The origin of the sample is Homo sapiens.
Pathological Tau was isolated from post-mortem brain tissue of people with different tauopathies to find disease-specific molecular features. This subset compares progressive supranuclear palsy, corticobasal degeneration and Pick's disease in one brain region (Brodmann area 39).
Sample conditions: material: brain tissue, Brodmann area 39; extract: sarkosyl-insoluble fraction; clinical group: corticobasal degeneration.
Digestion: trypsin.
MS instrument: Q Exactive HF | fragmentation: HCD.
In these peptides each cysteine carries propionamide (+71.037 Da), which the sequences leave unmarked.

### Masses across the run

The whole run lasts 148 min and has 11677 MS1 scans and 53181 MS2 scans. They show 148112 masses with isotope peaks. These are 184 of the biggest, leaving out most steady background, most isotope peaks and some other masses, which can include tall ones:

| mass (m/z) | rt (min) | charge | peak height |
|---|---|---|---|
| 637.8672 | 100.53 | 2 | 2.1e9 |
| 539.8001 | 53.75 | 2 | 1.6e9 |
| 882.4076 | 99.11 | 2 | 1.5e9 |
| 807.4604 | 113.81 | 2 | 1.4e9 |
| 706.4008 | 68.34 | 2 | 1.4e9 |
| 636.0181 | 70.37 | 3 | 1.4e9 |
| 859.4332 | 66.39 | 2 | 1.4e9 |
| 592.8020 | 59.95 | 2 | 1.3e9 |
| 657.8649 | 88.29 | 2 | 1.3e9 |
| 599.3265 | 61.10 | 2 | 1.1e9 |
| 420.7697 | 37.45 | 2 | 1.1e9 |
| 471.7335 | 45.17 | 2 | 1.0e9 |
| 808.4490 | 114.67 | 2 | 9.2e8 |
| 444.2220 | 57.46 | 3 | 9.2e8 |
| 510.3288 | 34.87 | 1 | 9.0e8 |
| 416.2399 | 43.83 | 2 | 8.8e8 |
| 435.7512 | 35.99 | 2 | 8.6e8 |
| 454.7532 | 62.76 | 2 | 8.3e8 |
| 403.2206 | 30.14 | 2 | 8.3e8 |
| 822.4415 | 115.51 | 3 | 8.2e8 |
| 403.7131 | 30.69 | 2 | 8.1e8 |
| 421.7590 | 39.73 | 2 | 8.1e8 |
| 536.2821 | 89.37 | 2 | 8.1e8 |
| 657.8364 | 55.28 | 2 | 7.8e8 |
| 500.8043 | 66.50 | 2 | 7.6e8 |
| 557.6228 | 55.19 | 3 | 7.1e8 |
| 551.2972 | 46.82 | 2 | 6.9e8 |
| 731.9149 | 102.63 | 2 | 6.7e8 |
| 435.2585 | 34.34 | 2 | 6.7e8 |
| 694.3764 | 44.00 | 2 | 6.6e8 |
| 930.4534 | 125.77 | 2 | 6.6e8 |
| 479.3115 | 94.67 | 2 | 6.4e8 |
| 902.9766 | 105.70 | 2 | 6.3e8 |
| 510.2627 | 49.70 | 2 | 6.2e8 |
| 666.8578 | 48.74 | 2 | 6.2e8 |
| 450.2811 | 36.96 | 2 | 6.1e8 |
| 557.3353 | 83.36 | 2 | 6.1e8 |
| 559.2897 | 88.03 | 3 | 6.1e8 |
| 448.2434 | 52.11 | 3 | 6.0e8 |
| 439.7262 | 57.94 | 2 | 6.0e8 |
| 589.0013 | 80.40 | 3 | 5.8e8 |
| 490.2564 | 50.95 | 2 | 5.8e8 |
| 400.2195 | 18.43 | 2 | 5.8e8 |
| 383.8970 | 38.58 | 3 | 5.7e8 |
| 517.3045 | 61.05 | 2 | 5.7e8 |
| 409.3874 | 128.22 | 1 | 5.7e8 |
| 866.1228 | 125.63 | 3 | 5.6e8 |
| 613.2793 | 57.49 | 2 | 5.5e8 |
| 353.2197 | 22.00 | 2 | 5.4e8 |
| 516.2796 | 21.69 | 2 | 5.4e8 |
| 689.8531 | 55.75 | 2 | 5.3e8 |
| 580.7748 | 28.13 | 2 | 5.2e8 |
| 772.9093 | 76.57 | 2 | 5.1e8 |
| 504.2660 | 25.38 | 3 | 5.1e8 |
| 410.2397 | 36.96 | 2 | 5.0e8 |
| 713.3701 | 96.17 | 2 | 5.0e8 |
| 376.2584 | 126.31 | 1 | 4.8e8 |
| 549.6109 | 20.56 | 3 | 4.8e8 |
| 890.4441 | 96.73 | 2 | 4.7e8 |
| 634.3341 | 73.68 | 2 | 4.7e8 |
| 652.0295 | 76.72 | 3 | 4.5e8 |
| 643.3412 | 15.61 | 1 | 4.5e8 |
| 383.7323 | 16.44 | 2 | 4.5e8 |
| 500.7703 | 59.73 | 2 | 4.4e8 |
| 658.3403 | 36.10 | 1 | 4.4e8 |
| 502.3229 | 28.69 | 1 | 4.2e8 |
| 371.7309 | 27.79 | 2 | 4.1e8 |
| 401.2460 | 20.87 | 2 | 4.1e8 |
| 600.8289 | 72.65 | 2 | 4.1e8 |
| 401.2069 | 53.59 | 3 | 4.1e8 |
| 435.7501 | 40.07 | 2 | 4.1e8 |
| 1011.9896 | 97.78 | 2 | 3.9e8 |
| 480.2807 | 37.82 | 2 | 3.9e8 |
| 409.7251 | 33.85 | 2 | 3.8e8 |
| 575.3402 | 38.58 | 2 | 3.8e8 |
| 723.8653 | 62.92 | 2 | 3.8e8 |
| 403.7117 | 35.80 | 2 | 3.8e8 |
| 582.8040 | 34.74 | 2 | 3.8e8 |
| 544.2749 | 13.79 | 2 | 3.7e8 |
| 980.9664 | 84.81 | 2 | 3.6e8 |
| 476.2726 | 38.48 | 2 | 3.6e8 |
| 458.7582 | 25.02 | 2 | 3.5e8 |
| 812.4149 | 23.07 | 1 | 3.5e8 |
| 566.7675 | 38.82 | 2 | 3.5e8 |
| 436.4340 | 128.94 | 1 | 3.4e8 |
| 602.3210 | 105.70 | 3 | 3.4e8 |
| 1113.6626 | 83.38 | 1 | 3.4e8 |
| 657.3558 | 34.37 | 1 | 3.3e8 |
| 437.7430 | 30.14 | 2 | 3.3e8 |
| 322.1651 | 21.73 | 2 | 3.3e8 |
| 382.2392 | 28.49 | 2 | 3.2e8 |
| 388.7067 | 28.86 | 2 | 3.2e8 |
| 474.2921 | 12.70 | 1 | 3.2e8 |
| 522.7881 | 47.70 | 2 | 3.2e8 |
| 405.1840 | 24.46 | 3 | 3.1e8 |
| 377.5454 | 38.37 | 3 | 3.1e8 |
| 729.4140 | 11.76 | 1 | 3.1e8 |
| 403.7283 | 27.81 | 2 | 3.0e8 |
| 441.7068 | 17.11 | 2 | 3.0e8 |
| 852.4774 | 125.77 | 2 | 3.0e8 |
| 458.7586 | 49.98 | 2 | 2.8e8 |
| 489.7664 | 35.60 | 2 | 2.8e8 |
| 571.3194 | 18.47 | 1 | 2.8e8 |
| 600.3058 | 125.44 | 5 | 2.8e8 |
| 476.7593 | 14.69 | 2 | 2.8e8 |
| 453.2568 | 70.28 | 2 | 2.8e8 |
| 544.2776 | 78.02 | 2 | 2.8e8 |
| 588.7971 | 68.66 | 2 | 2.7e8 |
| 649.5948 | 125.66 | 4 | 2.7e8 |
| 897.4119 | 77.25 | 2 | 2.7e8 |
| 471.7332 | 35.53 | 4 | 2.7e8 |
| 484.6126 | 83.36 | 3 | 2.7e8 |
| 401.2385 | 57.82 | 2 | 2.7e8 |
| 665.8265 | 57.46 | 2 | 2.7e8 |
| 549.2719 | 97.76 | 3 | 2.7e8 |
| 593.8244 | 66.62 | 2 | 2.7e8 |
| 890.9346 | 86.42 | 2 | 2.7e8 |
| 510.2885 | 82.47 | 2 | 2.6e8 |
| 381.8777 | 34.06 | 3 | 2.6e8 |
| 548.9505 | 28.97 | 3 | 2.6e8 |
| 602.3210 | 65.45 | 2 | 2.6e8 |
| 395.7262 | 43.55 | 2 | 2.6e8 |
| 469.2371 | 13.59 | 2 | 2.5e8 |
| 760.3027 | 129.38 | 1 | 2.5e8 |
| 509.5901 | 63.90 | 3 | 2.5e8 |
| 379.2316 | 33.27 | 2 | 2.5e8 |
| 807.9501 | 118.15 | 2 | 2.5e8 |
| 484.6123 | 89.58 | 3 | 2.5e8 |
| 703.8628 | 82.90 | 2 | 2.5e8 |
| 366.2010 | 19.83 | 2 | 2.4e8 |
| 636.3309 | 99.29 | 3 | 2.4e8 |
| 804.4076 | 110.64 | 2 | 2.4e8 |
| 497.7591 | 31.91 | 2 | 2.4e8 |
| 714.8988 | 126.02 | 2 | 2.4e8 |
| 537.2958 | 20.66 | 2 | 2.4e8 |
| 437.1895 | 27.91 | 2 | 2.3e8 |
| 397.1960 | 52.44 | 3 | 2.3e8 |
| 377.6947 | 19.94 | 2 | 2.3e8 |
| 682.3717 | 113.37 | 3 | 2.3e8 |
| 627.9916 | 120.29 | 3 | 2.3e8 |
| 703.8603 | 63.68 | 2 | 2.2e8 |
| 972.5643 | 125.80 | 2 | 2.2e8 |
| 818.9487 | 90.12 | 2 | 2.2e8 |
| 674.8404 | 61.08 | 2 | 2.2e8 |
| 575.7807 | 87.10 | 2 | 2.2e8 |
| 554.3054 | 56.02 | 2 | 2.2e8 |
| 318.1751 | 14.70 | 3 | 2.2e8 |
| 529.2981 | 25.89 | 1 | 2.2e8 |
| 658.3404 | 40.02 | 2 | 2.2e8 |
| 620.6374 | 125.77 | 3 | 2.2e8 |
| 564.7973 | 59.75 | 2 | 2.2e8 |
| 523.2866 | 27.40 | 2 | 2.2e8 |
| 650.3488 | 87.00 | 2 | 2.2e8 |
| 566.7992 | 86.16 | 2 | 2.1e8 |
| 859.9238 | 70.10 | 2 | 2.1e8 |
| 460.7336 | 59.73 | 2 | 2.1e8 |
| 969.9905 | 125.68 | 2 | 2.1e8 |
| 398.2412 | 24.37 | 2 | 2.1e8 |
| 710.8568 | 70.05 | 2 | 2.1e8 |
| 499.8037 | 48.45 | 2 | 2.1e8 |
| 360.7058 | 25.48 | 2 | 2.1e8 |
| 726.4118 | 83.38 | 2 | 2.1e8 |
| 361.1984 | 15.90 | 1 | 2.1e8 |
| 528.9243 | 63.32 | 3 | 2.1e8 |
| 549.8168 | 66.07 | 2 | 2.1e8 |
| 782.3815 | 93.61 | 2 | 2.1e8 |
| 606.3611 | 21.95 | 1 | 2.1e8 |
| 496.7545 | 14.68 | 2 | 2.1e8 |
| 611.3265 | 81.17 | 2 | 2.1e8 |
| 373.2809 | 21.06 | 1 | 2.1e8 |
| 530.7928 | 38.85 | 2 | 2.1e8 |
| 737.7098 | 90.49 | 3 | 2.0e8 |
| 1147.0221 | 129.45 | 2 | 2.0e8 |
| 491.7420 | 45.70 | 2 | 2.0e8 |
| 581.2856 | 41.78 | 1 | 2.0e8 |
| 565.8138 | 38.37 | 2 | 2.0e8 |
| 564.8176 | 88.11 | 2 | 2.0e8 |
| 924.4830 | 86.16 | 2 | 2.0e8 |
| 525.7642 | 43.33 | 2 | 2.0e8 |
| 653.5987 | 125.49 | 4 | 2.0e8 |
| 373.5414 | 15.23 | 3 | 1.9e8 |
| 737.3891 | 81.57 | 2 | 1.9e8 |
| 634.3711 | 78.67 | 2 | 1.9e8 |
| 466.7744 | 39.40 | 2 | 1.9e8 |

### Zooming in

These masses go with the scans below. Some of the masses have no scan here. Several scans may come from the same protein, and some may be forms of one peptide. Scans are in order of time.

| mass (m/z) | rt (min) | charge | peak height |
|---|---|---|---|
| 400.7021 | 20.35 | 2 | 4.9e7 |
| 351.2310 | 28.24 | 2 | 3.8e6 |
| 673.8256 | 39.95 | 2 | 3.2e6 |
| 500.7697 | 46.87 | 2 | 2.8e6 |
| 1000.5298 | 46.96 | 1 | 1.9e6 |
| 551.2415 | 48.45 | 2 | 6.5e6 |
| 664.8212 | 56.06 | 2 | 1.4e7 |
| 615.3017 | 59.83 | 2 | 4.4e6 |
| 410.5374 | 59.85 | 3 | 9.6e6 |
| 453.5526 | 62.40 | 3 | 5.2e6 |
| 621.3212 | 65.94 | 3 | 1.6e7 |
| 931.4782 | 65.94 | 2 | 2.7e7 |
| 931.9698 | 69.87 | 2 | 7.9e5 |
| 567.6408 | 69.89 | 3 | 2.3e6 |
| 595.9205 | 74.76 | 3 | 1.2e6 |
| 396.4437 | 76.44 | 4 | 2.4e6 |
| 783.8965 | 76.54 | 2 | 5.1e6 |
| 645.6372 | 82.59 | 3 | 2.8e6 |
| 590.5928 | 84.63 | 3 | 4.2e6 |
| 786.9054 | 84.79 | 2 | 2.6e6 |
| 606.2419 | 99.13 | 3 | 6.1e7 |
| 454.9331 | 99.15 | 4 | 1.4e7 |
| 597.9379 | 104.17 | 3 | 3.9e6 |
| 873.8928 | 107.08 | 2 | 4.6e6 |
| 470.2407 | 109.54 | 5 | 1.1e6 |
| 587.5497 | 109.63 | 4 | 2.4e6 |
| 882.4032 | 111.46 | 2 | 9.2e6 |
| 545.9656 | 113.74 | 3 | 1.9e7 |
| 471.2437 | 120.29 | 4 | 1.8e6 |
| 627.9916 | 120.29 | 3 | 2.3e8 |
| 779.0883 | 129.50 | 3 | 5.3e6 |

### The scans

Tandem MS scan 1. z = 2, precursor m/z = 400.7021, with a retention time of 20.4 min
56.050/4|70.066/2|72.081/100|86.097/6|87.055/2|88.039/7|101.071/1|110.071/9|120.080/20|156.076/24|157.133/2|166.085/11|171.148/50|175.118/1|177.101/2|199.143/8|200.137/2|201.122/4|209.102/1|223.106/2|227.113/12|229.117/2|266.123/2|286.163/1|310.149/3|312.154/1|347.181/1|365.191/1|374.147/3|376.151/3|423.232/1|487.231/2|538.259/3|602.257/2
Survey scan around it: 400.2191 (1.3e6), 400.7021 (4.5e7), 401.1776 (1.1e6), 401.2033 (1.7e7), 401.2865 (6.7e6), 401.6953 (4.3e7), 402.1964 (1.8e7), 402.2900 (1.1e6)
Interpreted peaks:
156.076: y1
227.113: y2
374.147: y3
487.231: y4
602.257: y5
199.143: b2
209.102: y2-H2O
310.149: y3-CH4SO
423.232: y4-CH4SO
538.259: y5-CH4SO
171.148: a2
201.122: internal DL-CO
229.117: internal DL
376.151: internal DLM(ox)
72.081: V immonium
86.097: L/I immonium
88.039: D immonium
110.071: H immonium
Likeliest peptide: VVDLM(ox)AH (confidence 0.99)
Protein: Glyceraldehyde-3-phosphate dehydrogenase (GAPDH, P04406)

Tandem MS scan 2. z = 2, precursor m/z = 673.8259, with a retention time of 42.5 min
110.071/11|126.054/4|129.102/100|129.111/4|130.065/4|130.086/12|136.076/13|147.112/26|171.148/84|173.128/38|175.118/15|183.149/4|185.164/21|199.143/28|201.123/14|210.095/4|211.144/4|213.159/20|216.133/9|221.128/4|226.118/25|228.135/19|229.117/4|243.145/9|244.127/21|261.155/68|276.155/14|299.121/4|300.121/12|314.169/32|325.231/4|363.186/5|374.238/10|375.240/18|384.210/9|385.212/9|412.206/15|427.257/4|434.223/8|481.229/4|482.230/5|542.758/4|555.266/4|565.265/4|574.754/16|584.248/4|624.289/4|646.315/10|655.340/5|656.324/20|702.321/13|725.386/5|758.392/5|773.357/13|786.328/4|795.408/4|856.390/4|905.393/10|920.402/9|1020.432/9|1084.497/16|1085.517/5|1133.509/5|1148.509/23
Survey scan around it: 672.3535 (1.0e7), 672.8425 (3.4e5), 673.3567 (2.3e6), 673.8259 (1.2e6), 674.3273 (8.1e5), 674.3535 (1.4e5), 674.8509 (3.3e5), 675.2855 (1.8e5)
Against scan 1, the neutral mass is about 546.25 Da heavier. Shared peaks include that scan's b2. Moved by the same mass: scan 1's y1 to 702.321 (y6 here), y2 to 773.357 (y7 here), y3 to 920.402 (y8 here), y5 to 1148.509 (y10 here).
Interpreted peaks:
276.155: y2
363.186: y3
434.223: y4
565.265: y5
702.321: y6
773.357: y7
920.402: y8
1148.509: y10
574.754: y10^2
624.289: y11^2
199.143: b2
314.169: b3
427.257: b4
856.390: y8-CH4SO
542.758: y10-CH4SO^2
171.148: a2
110.071: H immonium
Likeliest peptide: VVDLM(ox)AHMASKE (confidence 0.99)
Protein: Glyceraldehyde-3-phosphate dehydrogenase (GAPDH, P04406)

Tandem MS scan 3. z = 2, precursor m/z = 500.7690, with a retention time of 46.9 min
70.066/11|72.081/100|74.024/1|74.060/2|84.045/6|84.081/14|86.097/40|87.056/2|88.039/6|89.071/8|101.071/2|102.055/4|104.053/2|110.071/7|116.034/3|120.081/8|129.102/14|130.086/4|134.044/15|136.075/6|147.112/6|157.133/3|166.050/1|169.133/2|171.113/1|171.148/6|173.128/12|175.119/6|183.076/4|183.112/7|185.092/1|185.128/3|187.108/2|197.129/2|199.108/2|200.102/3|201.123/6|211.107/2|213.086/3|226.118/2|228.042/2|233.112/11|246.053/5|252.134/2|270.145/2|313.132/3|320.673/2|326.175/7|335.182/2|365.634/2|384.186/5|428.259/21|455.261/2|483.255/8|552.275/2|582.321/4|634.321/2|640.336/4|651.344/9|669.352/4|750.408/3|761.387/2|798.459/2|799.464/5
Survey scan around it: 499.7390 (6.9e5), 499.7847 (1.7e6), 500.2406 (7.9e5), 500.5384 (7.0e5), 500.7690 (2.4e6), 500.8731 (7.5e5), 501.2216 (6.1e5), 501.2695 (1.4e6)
Interpreted peaks:
134.044: y1
233.112: y2
197.129: b2
483.255: b5
582.321: b6
669.352: b7
116.034: y1-H2O
651.344: b7-H2O
750.408: b8-H2O
169.133: a2
455.261: a5
252.134: internal PTA-H2O
270.145: internal PTA
384.186: internal PTAN
70.066: P immonium
72.081: V immonium
74.060: T immonium
87.056: N immonium
88.039: D immonium
Likeliest peptide: VPTANVSVVD (confidence 0.99)
Protein: Glyceraldehyde-3-phosphate dehydrogenase (GAPDH, P04406)

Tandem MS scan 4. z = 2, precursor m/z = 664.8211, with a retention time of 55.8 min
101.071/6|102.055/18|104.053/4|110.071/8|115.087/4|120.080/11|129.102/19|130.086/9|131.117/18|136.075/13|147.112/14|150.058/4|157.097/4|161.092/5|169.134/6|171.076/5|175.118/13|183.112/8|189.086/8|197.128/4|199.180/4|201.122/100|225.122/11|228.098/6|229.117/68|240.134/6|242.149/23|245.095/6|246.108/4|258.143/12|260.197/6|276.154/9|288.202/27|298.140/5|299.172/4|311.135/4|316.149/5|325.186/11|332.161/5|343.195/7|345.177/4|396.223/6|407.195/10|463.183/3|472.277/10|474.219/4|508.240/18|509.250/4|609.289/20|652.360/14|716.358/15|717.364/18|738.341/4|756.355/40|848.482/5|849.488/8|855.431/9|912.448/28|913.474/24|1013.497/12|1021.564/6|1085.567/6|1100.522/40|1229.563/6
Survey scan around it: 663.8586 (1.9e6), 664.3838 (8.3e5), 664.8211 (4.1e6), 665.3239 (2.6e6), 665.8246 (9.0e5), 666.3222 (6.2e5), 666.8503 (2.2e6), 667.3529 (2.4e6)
Interpreted peaks:
147.112: y1
276.154: y2
407.195: y3
508.240: y4
609.289: y5
756.355: y6
855.431: y7
912.448: y8
1013.497: y9
1100.522: y10
1229.563: y11
229.117: b2
316.149: b3
474.219: b5
129.102: y1-H2O
130.086: y1-NH3
258.143: y2-H2O
738.341: y6-H2O
298.140: b3-H2O
201.122: a2
157.097: internal GV
161.092: internal ST-CO
171.076: internal ST-H2O
189.086: internal ST
228.098: internal STG-H2O
246.108: internal STG
345.177: internal STGV
463.183: internal TTME
102.055: E immonium
104.053: M immonium
120.080: F immonium
Likeliest peptide: VESTGVFTTMEK (confidence 0.99)
Protein: Glyceraldehyde-3-phosphate dehydrogenase (GAPDH, P04406)

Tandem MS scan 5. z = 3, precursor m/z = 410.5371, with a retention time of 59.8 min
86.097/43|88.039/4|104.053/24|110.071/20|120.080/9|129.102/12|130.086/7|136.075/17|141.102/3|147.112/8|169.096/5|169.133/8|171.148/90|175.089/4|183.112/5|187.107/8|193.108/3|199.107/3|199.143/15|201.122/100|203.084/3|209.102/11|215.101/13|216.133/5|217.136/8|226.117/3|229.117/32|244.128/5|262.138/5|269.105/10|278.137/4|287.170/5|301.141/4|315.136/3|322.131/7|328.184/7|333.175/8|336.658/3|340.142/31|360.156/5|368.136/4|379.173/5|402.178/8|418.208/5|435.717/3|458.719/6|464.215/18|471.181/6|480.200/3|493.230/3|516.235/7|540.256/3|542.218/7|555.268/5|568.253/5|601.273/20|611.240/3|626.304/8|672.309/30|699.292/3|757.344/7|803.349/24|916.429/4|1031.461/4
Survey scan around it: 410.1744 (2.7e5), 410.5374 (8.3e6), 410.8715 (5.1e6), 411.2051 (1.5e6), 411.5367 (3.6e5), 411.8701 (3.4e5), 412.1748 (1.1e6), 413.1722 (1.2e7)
Relative to scan 2, this peptide measures about 117.05 Da lighter. Recurring here: that scan's b2. Moved by the same mass, divided by the ion's charge: scan 2's y8 to 803.349 (y7 here), y10 to 1031.461 (y9 here), y10^2 to 516.235 (y9^2 here).
Interpreted peaks:
147.112: y1
262.138: y2
333.175: y3
464.215: y4
601.273: y5
301.141: y5^2
672.309: y6
336.658: y6^2
803.349: y7
402.178: y7^2
916.429: y8
458.719: y8^2
1031.461: y9
516.235: y9^2
199.143: b2
129.102: y1-H2O
130.086: y1-NH3
244.128: y2-H2O
171.148: a2
175.089: internal MA-CO
187.107: internal VD-CO
201.122: internal DL-CO
203.084: internal MA
209.102: internal AH
215.101: internal VD
229.117: internal DL
269.105: internal HM
328.184: internal VDL
340.142: internal MAH
360.156: internal DLM
471.181: internal MAHM
86.097: L/I immonium
88.039: D immonium
104.053: M immonium
110.071: H immonium
Likeliest peptide: VVDLMAHMAS(fo)K (confidence 0.90)
Protein: Glyceraldehyde-3-phosphate dehydrogenase (GAPDH, P04406)

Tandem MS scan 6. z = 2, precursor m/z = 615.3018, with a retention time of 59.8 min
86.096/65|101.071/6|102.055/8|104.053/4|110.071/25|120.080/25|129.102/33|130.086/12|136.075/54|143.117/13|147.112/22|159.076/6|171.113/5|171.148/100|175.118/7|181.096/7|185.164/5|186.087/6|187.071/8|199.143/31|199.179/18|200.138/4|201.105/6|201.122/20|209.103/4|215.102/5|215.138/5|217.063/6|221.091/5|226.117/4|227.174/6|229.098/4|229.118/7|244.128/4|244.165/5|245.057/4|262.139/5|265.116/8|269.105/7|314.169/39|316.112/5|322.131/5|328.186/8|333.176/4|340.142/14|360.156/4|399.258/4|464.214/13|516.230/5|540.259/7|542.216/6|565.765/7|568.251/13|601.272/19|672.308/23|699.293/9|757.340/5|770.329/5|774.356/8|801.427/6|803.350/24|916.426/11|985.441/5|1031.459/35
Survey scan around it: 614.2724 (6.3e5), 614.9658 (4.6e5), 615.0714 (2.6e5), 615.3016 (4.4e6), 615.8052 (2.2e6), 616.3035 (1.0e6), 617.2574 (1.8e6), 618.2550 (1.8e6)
The same neutral mass as scan 5, in a different charge state and at about the same time. Shared peaks include that scan's y3, y4, y5, y6, y7, y8, y9 and y9^2.
Interpreted peaks:
147.112: y1
262.139: y2
333.176: y3
464.214: y4
601.272: y5
672.308: y6
803.350: y7
916.426: y8
1031.459: y9
516.230: y9^2
565.765: y10^2
199.143: b2
314.169: b3
129.102: y1-H2O
130.086: y1-NH3
244.128: y2-H2O
171.148: a2
159.076: internal AS(fo)-CO
187.071: internal AS(fo)
201.122: internal DL-CO
209.103: internal AH
215.102: internal VD
229.118: internal DL
269.105: internal HM
328.186: internal VDL
340.142: internal MAH
360.156: internal DLM
86.096: L/I immonium
104.053: M immonium
110.071: H immonium
Likeliest peptide: VVDLMAHMAS(fo)K (confidence 0.90)
Protein: Glyceraldehyde-3-phosphate dehydrogenase (GAPDH, P04406)

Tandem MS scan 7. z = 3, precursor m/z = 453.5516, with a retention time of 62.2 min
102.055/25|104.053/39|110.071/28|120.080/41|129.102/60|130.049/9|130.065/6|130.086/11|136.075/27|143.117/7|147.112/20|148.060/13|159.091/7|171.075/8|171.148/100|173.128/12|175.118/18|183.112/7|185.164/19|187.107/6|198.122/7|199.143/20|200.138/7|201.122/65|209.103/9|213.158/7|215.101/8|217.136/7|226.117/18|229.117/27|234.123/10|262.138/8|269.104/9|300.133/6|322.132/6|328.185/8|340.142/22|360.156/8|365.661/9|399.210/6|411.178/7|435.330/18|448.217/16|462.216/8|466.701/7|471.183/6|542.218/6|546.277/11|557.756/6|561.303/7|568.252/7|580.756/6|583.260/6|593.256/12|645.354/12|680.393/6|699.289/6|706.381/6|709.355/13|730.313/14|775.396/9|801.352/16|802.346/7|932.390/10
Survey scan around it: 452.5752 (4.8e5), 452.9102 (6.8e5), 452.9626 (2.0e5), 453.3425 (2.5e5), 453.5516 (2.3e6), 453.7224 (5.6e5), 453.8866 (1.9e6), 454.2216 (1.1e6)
Relative to scan 5, this peptide measures about 129.04 Da heavier. The peaks in common include that scan's b2. Shifted by that mass, divided by the ion's charge: that scan's y3 to 462.216 (y4 here), y4 to 593.256 (y5 here), y5 to 730.313 (y6 here), y5^2 to 365.661 (y6^2 here), y6 to 801.352 (y7 here).
Interpreted peaks:
148.060: y1
462.216: y4
593.256: y5
730.313: y6
365.661: y6^2
801.352: y7
932.390: y8
466.701: y8^2
580.756: y10^2
199.143: b2
130.049: y1-H2O
130.065: y2-NH3^2
171.148: a2
328.185: internal VDL
340.142: internal MAH
360.156: internal DLM
411.178: internal AHMA
471.183: internal MAHM
102.055: E immonium
104.053: M immonium
110.071: H immonium
Likeliest peptide: VVDLMAHMAS(fo)KE (confidence 0.90)
Protein: Glyceraldehyde-3-phosphate dehydrogenase (GAPDH, P04406)

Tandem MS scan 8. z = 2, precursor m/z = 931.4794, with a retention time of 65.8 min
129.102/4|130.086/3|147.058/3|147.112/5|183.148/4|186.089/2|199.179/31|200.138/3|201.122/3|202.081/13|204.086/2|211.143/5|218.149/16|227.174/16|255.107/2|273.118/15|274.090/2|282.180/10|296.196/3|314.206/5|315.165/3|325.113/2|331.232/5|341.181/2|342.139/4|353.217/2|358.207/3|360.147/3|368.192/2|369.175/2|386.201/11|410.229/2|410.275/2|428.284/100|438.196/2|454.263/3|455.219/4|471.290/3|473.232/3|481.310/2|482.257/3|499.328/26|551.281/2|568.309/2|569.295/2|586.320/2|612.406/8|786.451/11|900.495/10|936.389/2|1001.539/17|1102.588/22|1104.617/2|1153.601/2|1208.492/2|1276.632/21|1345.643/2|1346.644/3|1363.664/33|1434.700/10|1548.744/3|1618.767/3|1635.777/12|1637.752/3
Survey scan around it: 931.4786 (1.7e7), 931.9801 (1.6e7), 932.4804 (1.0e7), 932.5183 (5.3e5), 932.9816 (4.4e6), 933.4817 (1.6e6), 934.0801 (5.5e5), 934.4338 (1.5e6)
Interpreted peaks:
147.112: y1
218.149: y2
331.232: y3
428.284: y4
612.406: y6
786.451: y7
900.495: y8
1001.539: y9
1102.588: y10
1276.632: y11
1363.664: y12
1548.744: y14
1635.777: y15
227.174: b2
314.206: b3
586.320: b6
129.102: y1-H2O
130.086: y1-NH3
200.138: y2-H2O
201.122: y2-NH3
410.275: y4-H2O
1346.644: y12-NH3
296.196: b3-H2O
482.257: b5-NH3
568.309: b6-H2O
569.295: b6-NH3
199.179: a2
183.148: internal PL-CO
202.081: internal SN
211.143: internal PL
255.107: internal SNA-H2O
273.118: internal SNA
282.180: internal LAP
315.165: internal ISN
353.217: internal APLA
360.147: internal SNAS
386.201: internal ISNA
Likeliest peptide: IISNASCTTNCLAPLAK (confidence 0.99)
Protein: Glyceraldehyde-3-phosphate dehydrogenase (GAPDH, P04406)

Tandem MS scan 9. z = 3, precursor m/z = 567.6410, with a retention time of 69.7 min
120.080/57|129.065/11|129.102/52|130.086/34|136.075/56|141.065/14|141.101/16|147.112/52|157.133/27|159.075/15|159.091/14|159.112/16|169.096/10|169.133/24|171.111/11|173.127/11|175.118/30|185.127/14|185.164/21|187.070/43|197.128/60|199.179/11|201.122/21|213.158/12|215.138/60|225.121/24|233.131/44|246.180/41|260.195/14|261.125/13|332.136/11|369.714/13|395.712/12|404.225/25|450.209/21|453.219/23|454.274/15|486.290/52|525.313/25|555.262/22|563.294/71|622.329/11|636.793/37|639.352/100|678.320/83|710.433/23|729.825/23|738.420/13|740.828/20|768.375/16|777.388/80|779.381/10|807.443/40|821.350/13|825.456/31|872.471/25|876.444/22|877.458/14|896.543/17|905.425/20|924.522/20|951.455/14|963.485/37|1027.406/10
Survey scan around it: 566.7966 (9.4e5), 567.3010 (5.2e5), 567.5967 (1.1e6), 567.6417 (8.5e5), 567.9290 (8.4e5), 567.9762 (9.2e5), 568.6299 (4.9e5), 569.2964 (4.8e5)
Interpreted peaks:
175.118: y1
450.209: y3
563.294: y4
678.320: y5
777.388: y6
963.485: y8
454.274: b4
525.313: b5
639.352: b6
738.420: b7
369.714: b7^2
825.456: b8
924.522: b9
332.136: y2-NH3
120.080: b2-NH3^2
622.329: b6-NH3
807.443: b8-H2O
404.225: b8-H2O^2
Likeliest peptide: RVPTANVSVVDLTCR (confidence 0.99)
Protein: Glyceraldehyde-3-phosphate dehydrogenase (GAPDH, P04406)

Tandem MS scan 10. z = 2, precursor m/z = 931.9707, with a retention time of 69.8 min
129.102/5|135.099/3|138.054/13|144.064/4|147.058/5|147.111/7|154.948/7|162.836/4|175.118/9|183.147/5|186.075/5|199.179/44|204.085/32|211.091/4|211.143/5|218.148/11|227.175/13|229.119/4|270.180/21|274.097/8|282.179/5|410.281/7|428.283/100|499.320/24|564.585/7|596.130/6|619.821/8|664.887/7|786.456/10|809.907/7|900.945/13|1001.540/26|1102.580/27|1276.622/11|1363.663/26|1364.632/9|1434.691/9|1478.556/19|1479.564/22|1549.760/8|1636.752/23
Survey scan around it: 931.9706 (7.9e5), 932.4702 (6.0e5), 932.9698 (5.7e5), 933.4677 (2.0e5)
Compared with scan 8, the neutral mass is about 0.98 Da heavier. Recurring here: scan 8's y1, y2, y4, y7, y9, y10, y11 and y12. Moved by the same mass: scan 8's y15 to 1636.752.
Interpreted peaks:
147.111: y1
218.148: y2
428.283: y4
499.320: y5
786.456: y7
1001.540: y9
1102.580: y10
1276.622: y11
1363.663: y12
1434.691: y13
1636.752: y15
227.175: b2
1364.632: b12
129.102: y1-H2O
199.179: a2
183.147: internal PL-CO
211.143: internal PL
282.179: internal LAP
Likeliest peptide: IISN(deam)ASCTTNCLAPLAK (confidence 0.95)
Protein: Glyceraldehyde-3-phosphate dehydrogenase (GAPDH, P04406)

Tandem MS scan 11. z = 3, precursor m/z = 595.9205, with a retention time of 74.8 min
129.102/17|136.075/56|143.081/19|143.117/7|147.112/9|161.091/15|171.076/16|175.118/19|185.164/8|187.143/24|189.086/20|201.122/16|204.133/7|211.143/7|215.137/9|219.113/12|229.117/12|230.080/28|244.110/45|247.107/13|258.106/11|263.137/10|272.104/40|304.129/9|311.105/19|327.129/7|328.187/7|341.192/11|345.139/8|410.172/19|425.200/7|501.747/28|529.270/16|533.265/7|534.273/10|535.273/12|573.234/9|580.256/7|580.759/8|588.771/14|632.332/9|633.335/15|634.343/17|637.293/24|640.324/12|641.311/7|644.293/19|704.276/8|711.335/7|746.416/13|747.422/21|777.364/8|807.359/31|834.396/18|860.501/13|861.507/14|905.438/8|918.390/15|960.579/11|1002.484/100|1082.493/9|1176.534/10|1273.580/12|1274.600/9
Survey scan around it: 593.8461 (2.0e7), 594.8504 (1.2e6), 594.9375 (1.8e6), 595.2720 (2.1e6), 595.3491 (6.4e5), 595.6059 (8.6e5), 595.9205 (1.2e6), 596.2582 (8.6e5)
Interpreted peaks:
147.112: y1
204.133: y2
341.192: y3
529.270: y5
644.293: y6
807.359: y7
1082.493: y9
311.105: b2
410.172: b3
573.234: b4
704.276: b5
129.102: y1-H2O
918.390: y8-NH3
247.107: b2-CH4SO
136.075: Y immonium
Likeliest peptide: YM(ox)VYMFQYDSTHGK (confidence 0.99)
Protein: Glyceraldehyde-3-phosphate dehydrogenase (GAPDH, P04406)

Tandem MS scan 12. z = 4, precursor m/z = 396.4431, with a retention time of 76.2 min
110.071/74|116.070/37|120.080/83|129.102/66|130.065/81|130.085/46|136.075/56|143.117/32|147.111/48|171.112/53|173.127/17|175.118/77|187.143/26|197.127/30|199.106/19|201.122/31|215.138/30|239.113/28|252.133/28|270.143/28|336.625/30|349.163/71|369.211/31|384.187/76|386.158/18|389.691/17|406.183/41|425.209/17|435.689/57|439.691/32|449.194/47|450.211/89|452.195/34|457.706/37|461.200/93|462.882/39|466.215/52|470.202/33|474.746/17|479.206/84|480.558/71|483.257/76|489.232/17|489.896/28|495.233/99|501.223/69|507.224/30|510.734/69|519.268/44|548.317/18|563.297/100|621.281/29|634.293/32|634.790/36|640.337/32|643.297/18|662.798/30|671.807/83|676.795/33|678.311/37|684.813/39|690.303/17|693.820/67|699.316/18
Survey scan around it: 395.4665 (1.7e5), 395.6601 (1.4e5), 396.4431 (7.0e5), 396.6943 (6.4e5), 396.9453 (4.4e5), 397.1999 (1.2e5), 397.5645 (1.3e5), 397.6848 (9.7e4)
Against scan 9, the neutral mass is about 118.16 Da lighter. Recurring here: scan 9's y1, y3 and y4.
Interpreted peaks:
175.118: y1
349.163: y2
450.211: y3
563.297: y4
457.706: y7^2
501.223: y8^2
643.297: y11^2
693.820: y12^2
197.127: b2
369.211: b4
483.257: b5
449.194: y7-NH3^2
634.293: y11-H2O^2
634.790: y11-NH3^2
684.813: y12-H2O^2
252.133: internal PTA-H2O
270.143: internal PTA
384.187: internal PTAN
Likeliest peptide: VPTANVSVVDLTCR and a calcium ion in place of two protons (+37.947 Da), position not fixed by the fragments (confidence 0.90)
Protein: Glyceraldehyde-3-phosphate dehydrogenase (GAPDH, P04406)

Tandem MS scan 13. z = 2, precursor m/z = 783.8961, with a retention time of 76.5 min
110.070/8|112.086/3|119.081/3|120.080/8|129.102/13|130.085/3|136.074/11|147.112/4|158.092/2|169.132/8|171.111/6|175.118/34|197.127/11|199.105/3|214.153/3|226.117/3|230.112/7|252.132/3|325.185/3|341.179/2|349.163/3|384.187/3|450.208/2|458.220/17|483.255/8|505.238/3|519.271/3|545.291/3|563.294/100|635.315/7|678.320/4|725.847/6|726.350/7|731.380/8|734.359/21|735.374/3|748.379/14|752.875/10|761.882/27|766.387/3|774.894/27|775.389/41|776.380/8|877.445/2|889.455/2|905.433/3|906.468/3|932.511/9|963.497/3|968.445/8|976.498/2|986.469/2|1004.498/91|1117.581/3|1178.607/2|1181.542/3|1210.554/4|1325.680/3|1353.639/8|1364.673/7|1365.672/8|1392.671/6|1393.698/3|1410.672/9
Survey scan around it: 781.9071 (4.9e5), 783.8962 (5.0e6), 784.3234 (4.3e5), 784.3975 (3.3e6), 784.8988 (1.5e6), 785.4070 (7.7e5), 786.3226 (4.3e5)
Interpreted peaks: no ion series assigned
Likeliest peptide: none found

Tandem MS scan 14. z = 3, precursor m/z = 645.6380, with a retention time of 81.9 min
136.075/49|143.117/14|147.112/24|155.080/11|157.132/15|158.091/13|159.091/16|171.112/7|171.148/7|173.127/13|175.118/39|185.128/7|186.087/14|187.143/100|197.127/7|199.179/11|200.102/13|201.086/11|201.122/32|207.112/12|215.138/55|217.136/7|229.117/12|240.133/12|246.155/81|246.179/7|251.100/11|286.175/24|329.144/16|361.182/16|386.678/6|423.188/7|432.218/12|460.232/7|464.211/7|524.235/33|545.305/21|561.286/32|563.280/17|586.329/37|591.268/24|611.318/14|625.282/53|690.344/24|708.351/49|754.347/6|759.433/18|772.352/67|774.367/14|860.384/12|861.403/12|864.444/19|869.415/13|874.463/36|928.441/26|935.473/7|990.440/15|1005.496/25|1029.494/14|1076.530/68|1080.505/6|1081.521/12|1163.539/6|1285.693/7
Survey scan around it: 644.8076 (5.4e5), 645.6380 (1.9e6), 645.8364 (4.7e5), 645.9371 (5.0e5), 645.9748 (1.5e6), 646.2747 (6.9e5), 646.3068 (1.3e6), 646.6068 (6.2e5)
Interpreted peaks:
147.112: y1
423.188: y3
524.235: y4
625.282: y5
772.352: y6
386.678: y6^2
928.441: y8
1029.494: y9
200.102: b3
329.144: b4
591.268: b6
690.344: b7
1163.539: b12
561.286: y5-CH4SO
708.351: y6-CH4SO
754.347: y6-H2O
864.444: y8-CH4SO
563.280: a6
136.075: Y immonium
Likeliest peptide: AGAEYVVESTGVFTTM(ox)EK (confidence 0.99)
Protein: Glyceraldehyde-3-phosphate dehydrogenase (GAPDH, P04406)

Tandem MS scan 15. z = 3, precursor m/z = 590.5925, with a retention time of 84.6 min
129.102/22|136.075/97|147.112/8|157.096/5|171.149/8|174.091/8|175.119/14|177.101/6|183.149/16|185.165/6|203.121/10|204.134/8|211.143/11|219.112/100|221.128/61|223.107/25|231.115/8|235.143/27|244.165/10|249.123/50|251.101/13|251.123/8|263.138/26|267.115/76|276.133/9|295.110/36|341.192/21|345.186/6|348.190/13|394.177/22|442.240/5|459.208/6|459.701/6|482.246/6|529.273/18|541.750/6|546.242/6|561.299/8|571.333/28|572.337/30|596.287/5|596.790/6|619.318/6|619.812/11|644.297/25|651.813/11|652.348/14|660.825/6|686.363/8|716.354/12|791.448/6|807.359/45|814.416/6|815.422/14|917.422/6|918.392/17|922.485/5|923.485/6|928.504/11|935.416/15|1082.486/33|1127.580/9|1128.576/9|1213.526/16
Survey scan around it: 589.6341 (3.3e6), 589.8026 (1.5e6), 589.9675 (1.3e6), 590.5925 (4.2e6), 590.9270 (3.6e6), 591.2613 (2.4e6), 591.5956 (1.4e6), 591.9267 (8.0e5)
Against scan 11, the neutral mass is about 15.98 Da lighter. The peaks in common include scan 11's y1, y2, y3, y5, y6, y7 and y9. Shifted by that mass: scan 11's b3 to 394.177.
Interpreted peaks:
147.112: y1
204.134: y2
341.192: y3
442.240: y4
529.273: y5
644.297: y6
807.359: y7
935.416: y8
1082.486: y9
541.750: y9^2
1213.526: y10
295.110: b2
394.177: b3
129.102: y1-H2O
918.392: y8-NH3
459.208: y8-H2O^2
459.701: y8-NH3^2
267.115: a2
203.121: internal MV-CO
231.115: internal MV
235.143: internal VY-CO
263.138: internal VY
276.133: internal FQ
136.075: Y immonium
Likeliest peptide: YMVYMFQYDSTHGK (confidence 0.99)
Protein: Glyceraldehyde-3-phosphate dehydrogenase (GAPDH, P04406)

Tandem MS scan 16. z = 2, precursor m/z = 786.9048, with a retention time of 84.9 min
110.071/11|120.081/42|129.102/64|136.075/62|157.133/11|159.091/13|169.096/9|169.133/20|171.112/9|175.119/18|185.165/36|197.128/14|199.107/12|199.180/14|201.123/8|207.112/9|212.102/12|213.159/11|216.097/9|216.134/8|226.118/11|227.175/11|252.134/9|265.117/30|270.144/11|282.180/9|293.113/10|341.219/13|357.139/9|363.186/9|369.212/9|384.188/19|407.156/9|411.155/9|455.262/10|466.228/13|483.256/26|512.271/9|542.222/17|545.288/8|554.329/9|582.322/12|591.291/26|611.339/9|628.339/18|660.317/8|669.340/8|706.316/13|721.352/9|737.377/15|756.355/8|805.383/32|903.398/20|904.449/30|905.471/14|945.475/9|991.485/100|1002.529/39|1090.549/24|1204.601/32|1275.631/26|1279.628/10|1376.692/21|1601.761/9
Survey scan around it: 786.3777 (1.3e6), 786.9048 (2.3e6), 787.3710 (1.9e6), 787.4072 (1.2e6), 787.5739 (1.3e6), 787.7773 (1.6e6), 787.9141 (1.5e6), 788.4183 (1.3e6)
Compared with scan 12, the neutral mass is about 9.95 Da lighter. Recurring here: that scan's b2, b4, b5 and y1.
Interpreted peaks:
175.119: y1
591.291: y4
706.316: y5
805.383: y6
904.449: y7
991.485: y8
1090.549: y9
1204.601: y10
1275.631: y11
1376.692: y12
737.377: y13^2
197.128: b2
369.212: b4
483.256: b5
582.322: b6
466.228: b5-NH3
169.133: a2
341.219: a4
455.262: a5
554.329: a6
252.134: internal PTA-H2O
270.144: internal PTA
384.188: internal PTAN
Likeliest peptide: VPTANVSVVDLT(fo)CR (confidence 0.90)
Protein: Glyceraldehyde-3-phosphate dehydrogenase (GAPDH, P04406)

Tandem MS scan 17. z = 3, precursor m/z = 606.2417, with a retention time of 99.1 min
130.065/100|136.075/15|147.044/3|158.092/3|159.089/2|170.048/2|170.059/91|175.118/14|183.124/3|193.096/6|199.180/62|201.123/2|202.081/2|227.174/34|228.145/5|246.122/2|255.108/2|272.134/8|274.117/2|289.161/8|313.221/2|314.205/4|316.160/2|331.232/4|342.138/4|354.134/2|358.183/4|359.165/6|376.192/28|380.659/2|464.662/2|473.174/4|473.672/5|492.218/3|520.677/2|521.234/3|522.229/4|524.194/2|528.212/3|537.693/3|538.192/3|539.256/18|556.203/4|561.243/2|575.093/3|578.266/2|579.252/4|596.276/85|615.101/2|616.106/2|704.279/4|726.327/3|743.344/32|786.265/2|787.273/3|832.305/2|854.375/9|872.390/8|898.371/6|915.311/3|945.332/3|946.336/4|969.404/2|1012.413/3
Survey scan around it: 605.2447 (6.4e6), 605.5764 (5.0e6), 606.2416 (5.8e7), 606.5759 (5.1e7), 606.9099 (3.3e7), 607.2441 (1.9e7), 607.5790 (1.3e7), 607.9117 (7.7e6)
Interpreted peaks:
175.118: y1
289.161: y2
376.192: y3
539.256: y4
596.276: y5
743.344: y6
872.390: y7
227.174: b2
314.205: b3
945.332: b7
158.092: y1-NH3
272.134: y2-NH3
358.183: y3-H2O
359.165: y3-NH3
522.229: y4-NH3
578.266: y5-H2O
579.252: y5-NH3
854.375: y7-H2O
969.404: y8-NH3
199.180: a2
201.123: internal IS
202.081: internal SN
246.122: internal SW-CO
274.117: internal SW
575.093: internal YD(fe)NE
136.075: Y immonium
159.089: W immonium
Likeliest peptide: LISWYDNEFGYSNR + an iron(III) ion in place of three protons (+52.911 Da) (site open) (confidence 0.90)
Protein: Glyceraldehyde-3-phosphate dehydrogenase (GAPDH, P04406)

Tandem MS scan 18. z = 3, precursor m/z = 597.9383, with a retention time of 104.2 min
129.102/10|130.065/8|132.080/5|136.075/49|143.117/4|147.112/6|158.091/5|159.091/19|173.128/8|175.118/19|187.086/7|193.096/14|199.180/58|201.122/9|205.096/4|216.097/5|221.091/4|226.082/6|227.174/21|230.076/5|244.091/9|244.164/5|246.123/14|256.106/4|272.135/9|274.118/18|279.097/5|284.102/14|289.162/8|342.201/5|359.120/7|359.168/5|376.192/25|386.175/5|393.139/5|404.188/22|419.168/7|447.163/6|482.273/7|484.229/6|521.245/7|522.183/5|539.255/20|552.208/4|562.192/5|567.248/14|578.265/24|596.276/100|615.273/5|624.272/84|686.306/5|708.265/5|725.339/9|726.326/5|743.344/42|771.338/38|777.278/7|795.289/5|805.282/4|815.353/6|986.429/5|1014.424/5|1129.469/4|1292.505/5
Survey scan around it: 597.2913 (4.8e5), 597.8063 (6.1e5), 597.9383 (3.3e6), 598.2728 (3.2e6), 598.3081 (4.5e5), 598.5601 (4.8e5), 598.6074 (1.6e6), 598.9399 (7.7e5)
Compared with scan 17, the neutral mass is about 24.91 Da lighter. The peaks in common include that scan's b2, y1, y2, y3, y4, y5 and y6.
Interpreted peaks:
175.118: y1
289.162: y2
376.192: y3
539.255: y4
596.276: y5
743.344: y6
986.429: y8
227.174: b2
342.201: b3
158.091: y1-NH3
272.135: y2-NH3
359.168: y3-NH3
521.245: y4-H2O
578.265: y5-H2O
725.339: y6-H2O
199.180: a2
193.096: internal GY-CO
205.096: internal FG
216.097: internal NE-CO
221.091: internal GY
226.082: internal NE-H2O
230.076: internal DN
244.091: internal NE
279.097: internal YD
359.120: internal DNE
393.139: internal YDN
522.183: internal YDNE
136.075: Y immonium
159.091: W immonium
Likeliest peptide: LIS(fo)WYDNEFGYSNR (confidence 0.65)
Protein: Glyceraldehyde-3-phosphate dehydrogenase (GAPDH, P04406), if the peptide is right

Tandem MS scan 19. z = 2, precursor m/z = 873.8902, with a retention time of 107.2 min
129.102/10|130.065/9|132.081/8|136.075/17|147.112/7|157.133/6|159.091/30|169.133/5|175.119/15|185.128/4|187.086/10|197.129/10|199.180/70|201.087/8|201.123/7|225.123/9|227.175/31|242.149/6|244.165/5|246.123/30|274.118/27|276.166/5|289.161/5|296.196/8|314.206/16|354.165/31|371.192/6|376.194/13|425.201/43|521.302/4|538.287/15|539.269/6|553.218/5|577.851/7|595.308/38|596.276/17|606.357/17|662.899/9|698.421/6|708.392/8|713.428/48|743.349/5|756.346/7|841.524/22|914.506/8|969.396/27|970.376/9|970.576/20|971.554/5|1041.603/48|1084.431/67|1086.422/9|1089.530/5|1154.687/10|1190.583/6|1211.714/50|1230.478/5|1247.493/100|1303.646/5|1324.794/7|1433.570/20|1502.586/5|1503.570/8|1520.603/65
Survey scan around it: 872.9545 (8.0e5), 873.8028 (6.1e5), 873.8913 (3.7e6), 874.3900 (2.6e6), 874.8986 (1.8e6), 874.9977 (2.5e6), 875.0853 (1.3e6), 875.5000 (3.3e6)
Against scan 17, this peptide measures about 69.94 Da lighter. Shared peaks include that scan's b2, b3, y1, y2, y3, y5 and y6.
Interpreted peaks:
175.119: y1
289.161: y2
376.194: y3
596.276: y5
743.349: y6
969.396: y8
1084.431: y9
1247.493: y10
1433.570: y11
1520.603: y12
227.175: b2
314.206: b3
1502.586: y12-H2O
1503.570: y12-NH3
296.196: b3-H2O
199.180: a2
201.123: internal IS
246.123: internal SW-CO
274.118: internal SW
136.075: Y immonium
159.091: W immonium
Likeliest peptide: LISWYDN(-nh3)EFGYSNR (confidence 0.75)
Protein: Glyceraldehyde-3-phosphate dehydrogenase (GAPDH, P04406), if the peptide is right

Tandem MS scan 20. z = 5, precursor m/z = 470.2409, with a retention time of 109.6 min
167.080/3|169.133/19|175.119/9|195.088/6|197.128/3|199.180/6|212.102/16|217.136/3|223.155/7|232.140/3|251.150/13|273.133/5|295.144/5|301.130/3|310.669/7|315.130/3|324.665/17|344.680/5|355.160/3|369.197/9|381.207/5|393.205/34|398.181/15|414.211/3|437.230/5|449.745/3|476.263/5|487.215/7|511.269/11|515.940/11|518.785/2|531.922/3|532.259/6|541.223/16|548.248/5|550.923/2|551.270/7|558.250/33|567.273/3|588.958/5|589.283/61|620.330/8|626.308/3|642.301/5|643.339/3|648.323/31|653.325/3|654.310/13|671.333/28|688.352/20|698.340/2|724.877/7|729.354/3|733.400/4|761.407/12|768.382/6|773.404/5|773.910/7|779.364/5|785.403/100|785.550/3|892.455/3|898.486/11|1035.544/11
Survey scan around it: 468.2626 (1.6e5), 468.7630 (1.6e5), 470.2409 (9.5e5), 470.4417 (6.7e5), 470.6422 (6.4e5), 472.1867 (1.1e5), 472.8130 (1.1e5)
Interpreted peaks:
175.119: y1
232.140: y2
369.197: y3
532.259: y4
589.283: y5
295.144: y5^2
688.352: y6
344.680: y6^2
785.403: y7
393.205: y7^2
898.486: y8
449.745: y8^2
1035.544: y9
724.877: y12^2
773.404: y13^2
515.940: y13^3
487.215: b4
558.250: b5
671.333: b6
768.382: y7-NH3
355.160: b3-H2O
541.223: b5-NH3
653.325: b6-H2O
654.310: b6-NH3
643.339: a6
169.133: internal PV-CO
195.088: internal HG
197.128: internal PV
212.102: internal PN
223.155: internal LH-CO
251.150: internal LH
273.133: internal NW-CO
301.130: internal NW
315.130: internal ENA
398.181: internal PNW
414.211: internal NWL
437.230: internal WLH
551.270: internal NWLH
648.323: internal PNWLH
761.407: internal PNWLHL
773.910: y13^2 M+1
Likeliest peptide: DKENALMPNWLHLPVGYHGR (confidence 0.99)
Protein: Fumarylacetoacetase (FAH, P16930)

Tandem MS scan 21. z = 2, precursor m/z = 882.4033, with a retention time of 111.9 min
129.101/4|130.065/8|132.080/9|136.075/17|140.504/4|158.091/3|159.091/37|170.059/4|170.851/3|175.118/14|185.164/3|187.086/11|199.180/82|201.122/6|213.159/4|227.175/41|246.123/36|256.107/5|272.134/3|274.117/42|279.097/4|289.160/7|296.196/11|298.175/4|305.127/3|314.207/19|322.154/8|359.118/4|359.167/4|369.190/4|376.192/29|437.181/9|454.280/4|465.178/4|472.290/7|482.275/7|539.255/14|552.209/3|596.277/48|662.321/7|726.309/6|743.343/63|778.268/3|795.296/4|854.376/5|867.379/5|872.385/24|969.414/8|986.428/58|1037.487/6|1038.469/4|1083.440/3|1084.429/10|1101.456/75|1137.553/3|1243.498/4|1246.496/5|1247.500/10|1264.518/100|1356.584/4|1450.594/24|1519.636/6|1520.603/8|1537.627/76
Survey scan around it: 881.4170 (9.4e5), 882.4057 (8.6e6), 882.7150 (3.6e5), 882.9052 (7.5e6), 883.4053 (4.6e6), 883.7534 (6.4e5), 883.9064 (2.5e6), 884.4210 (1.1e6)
Compared with scan 17, this peptide measures about 52.91 Da lighter. Recurring here: that scan's b3, y1, y2, y3, y4, y5, y6 and y7.
Interpreted peaks:
175.118: y1
289.160: y2
376.192: y3
539.255: y4
596.277: y5
743.343: y6
872.385: y7
986.428: y8
1101.456: y9
1264.518: y10
1450.594: y11
1537.627: y12
227.175: b2
314.207: b3
158.091: y1-NH3
272.134: y2-NH3
359.167: y3-NH3
854.376: y7-H2O
1083.440: y9-H2O
1084.429: y9-NH3
1246.496: y10-H2O
1247.500: y10-NH3
1520.603: y12-NH3
296.196: b3-H2O
482.275: b4-H2O
199.180: a2
201.122: internal IS
246.123: internal SW-CO
256.107: internal SW-H2O
274.117: internal SW
279.097: internal YD
359.118: internal DNE
437.181: internal SWY
465.178: internal WYD
552.209: internal SWYD
136.075: Y immonium
159.091: W immonium
Likeliest peptide: LISWYDNEFGYSNR (confidence 0.99)
Protein: Glyceraldehyde-3-phosphate dehydrogenase (GAPDH, P04406)

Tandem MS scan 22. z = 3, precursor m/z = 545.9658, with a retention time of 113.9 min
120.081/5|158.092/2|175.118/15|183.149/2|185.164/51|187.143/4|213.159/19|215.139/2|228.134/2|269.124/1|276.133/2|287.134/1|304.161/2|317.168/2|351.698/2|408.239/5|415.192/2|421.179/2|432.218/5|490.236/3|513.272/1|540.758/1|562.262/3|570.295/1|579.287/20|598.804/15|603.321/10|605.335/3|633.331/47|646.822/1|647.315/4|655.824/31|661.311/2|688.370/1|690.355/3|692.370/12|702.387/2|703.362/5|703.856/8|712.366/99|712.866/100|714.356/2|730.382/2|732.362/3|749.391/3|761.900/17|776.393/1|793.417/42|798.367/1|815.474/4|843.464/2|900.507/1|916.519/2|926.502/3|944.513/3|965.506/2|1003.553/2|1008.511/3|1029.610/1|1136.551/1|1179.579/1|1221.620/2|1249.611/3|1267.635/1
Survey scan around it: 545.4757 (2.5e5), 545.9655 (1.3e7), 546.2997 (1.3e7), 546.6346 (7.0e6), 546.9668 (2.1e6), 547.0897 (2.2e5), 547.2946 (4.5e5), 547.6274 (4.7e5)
Interpreted peaks: no ion series assigned
Likeliest peptide: no confident match

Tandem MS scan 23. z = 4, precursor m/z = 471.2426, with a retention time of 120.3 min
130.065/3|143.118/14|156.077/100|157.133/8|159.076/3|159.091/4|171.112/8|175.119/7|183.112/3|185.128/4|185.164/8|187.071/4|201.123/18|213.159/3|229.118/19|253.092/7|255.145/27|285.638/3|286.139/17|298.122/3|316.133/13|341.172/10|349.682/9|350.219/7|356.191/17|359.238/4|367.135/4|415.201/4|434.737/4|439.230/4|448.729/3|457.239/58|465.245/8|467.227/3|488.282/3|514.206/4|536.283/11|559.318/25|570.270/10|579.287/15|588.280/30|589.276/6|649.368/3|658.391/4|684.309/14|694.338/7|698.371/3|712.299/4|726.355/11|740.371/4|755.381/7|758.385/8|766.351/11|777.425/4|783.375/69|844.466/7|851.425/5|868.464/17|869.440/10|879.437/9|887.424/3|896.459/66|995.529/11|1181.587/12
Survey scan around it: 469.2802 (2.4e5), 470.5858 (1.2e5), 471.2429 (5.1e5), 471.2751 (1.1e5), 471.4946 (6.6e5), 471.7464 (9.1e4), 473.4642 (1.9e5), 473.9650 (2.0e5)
Interpreted peaks:
156.077: y1
255.145: y2
356.191: y3
457.239: y4
588.280: y5
758.385: y7
887.424: y8
213.159: b2
350.219: b3
465.245: b4
579.287: b5
726.355: b6
783.375: b7
896.459: b8
448.729: b8^2
995.529: b9
1181.587: b11
439.230: y4-H2O
570.270: y5-H2O
285.638: y5-H2O^2
740.371: y7-H2O
766.351: b7-NH3
879.437: b8-NH3
185.164: a2
755.381: a7
868.464: a8
143.118: internal GI-CO
159.076: internal EG-CO
171.112: internal GI
183.112: internal TV-H2O
187.071: internal EG
201.123: internal TV
229.118: internal VE
253.092: internal HD
286.139: internal VEG
367.135: internal HDN
514.206: internal HDNF
Likeliest peptide: VIHDNFGIVEGLMTTVH (confidence 0.99)
Protein: Glyceraldehyde-3-phosphate dehydrogenase (GAPDH, P04406)

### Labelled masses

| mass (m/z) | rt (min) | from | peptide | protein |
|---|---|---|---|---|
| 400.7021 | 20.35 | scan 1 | VVDLM(ox)AH | GAPDH |
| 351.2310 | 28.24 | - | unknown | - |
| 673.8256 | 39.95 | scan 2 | VVDLM(ox)AHMASKE | GAPDH |
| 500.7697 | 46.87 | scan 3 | VPTANVSVVD | GAPDH |
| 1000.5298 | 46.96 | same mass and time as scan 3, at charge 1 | VPTANVSVVD | GAPDH |
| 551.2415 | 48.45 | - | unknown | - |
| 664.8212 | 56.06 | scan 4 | VESTGVFTTMEK | GAPDH |
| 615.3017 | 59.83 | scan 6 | VVDLMAHMAS(fo)K | GAPDH |
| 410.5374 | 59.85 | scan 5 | VVDLMAHMAS(fo)K | GAPDH |
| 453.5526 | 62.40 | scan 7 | VVDLMAHMAS(fo)KE | GAPDH |
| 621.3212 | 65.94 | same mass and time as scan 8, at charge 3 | IISNASCTTNCLAPLAK | GAPDH |
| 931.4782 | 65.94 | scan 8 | IISNASCTTNCLAPLAK | GAPDH |
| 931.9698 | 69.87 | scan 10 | IISN(deam)ASCTTNCLAPLAK | GAPDH |
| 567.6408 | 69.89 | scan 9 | RVPTANVSVVDLTCR | GAPDH |
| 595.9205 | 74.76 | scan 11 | YM(ox)VYMFQYDSTHGK | GAPDH |
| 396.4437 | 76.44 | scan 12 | VPTANVSVVDLTCR and a calcium ion in place of two protons (+37.947 Da), position not fixed by the fragments | GAPDH |
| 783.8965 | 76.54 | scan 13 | unknown | - |
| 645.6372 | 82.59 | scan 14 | AGAEYVVESTGVFTTM(ox)EK | GAPDH |
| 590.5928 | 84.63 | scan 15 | YMVYMFQYDSTHGK | GAPDH |
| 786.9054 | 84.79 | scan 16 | VPTANVSVVDLT(fo)CR | GAPDH |
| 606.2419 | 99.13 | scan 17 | LISWYDNEFGYSNR, carrying an iron(III) ion in place of three protons (+52.911 Da) at an undetermined site | GAPDH |
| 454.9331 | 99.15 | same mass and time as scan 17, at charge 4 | LISWYDNEFGYSNR + an iron(III) ion in place of three protons (+52.911 Da) (site open) | GAPDH |
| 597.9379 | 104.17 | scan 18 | LIS(fo)WYDNEFGYSNR (uncertain) | GAPDH, if the peptide is right |
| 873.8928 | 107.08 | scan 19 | LISWYDN(-nh3)EFGYSNR (uncertain) | GAPDH, if the peptide is right |
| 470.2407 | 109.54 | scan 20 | DKENALMPNWLHLPVGYHGR | FAH |
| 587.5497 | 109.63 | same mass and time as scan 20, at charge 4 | DKENALMPNWLHLPVGYHGR | FAH |
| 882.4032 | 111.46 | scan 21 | LISWYDNEFGYSNR | GAPDH |
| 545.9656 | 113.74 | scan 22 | unknown | - |
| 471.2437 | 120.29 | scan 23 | VIHDNFGIVEGLMTTVH | GAPDH |
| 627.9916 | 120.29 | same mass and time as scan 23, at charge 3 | VIHDNFGIVEGLMTTVH | GAPDH |
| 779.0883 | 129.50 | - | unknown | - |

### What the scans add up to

- Scans 1, 2, 3, 4, 5, 6, 7, 8, 9, 10, 11, 12, 14, 15, 16, 17, 21 and 23: 12 peptides of Glyceraldehyde-3-phosphate dehydrogenase (GAPDH, P04406). These scans cover residues 42-55, 90-107, 146-179, 234-248 and 310-335 of its 335 residues. Scans 18 and 19 may belong here too.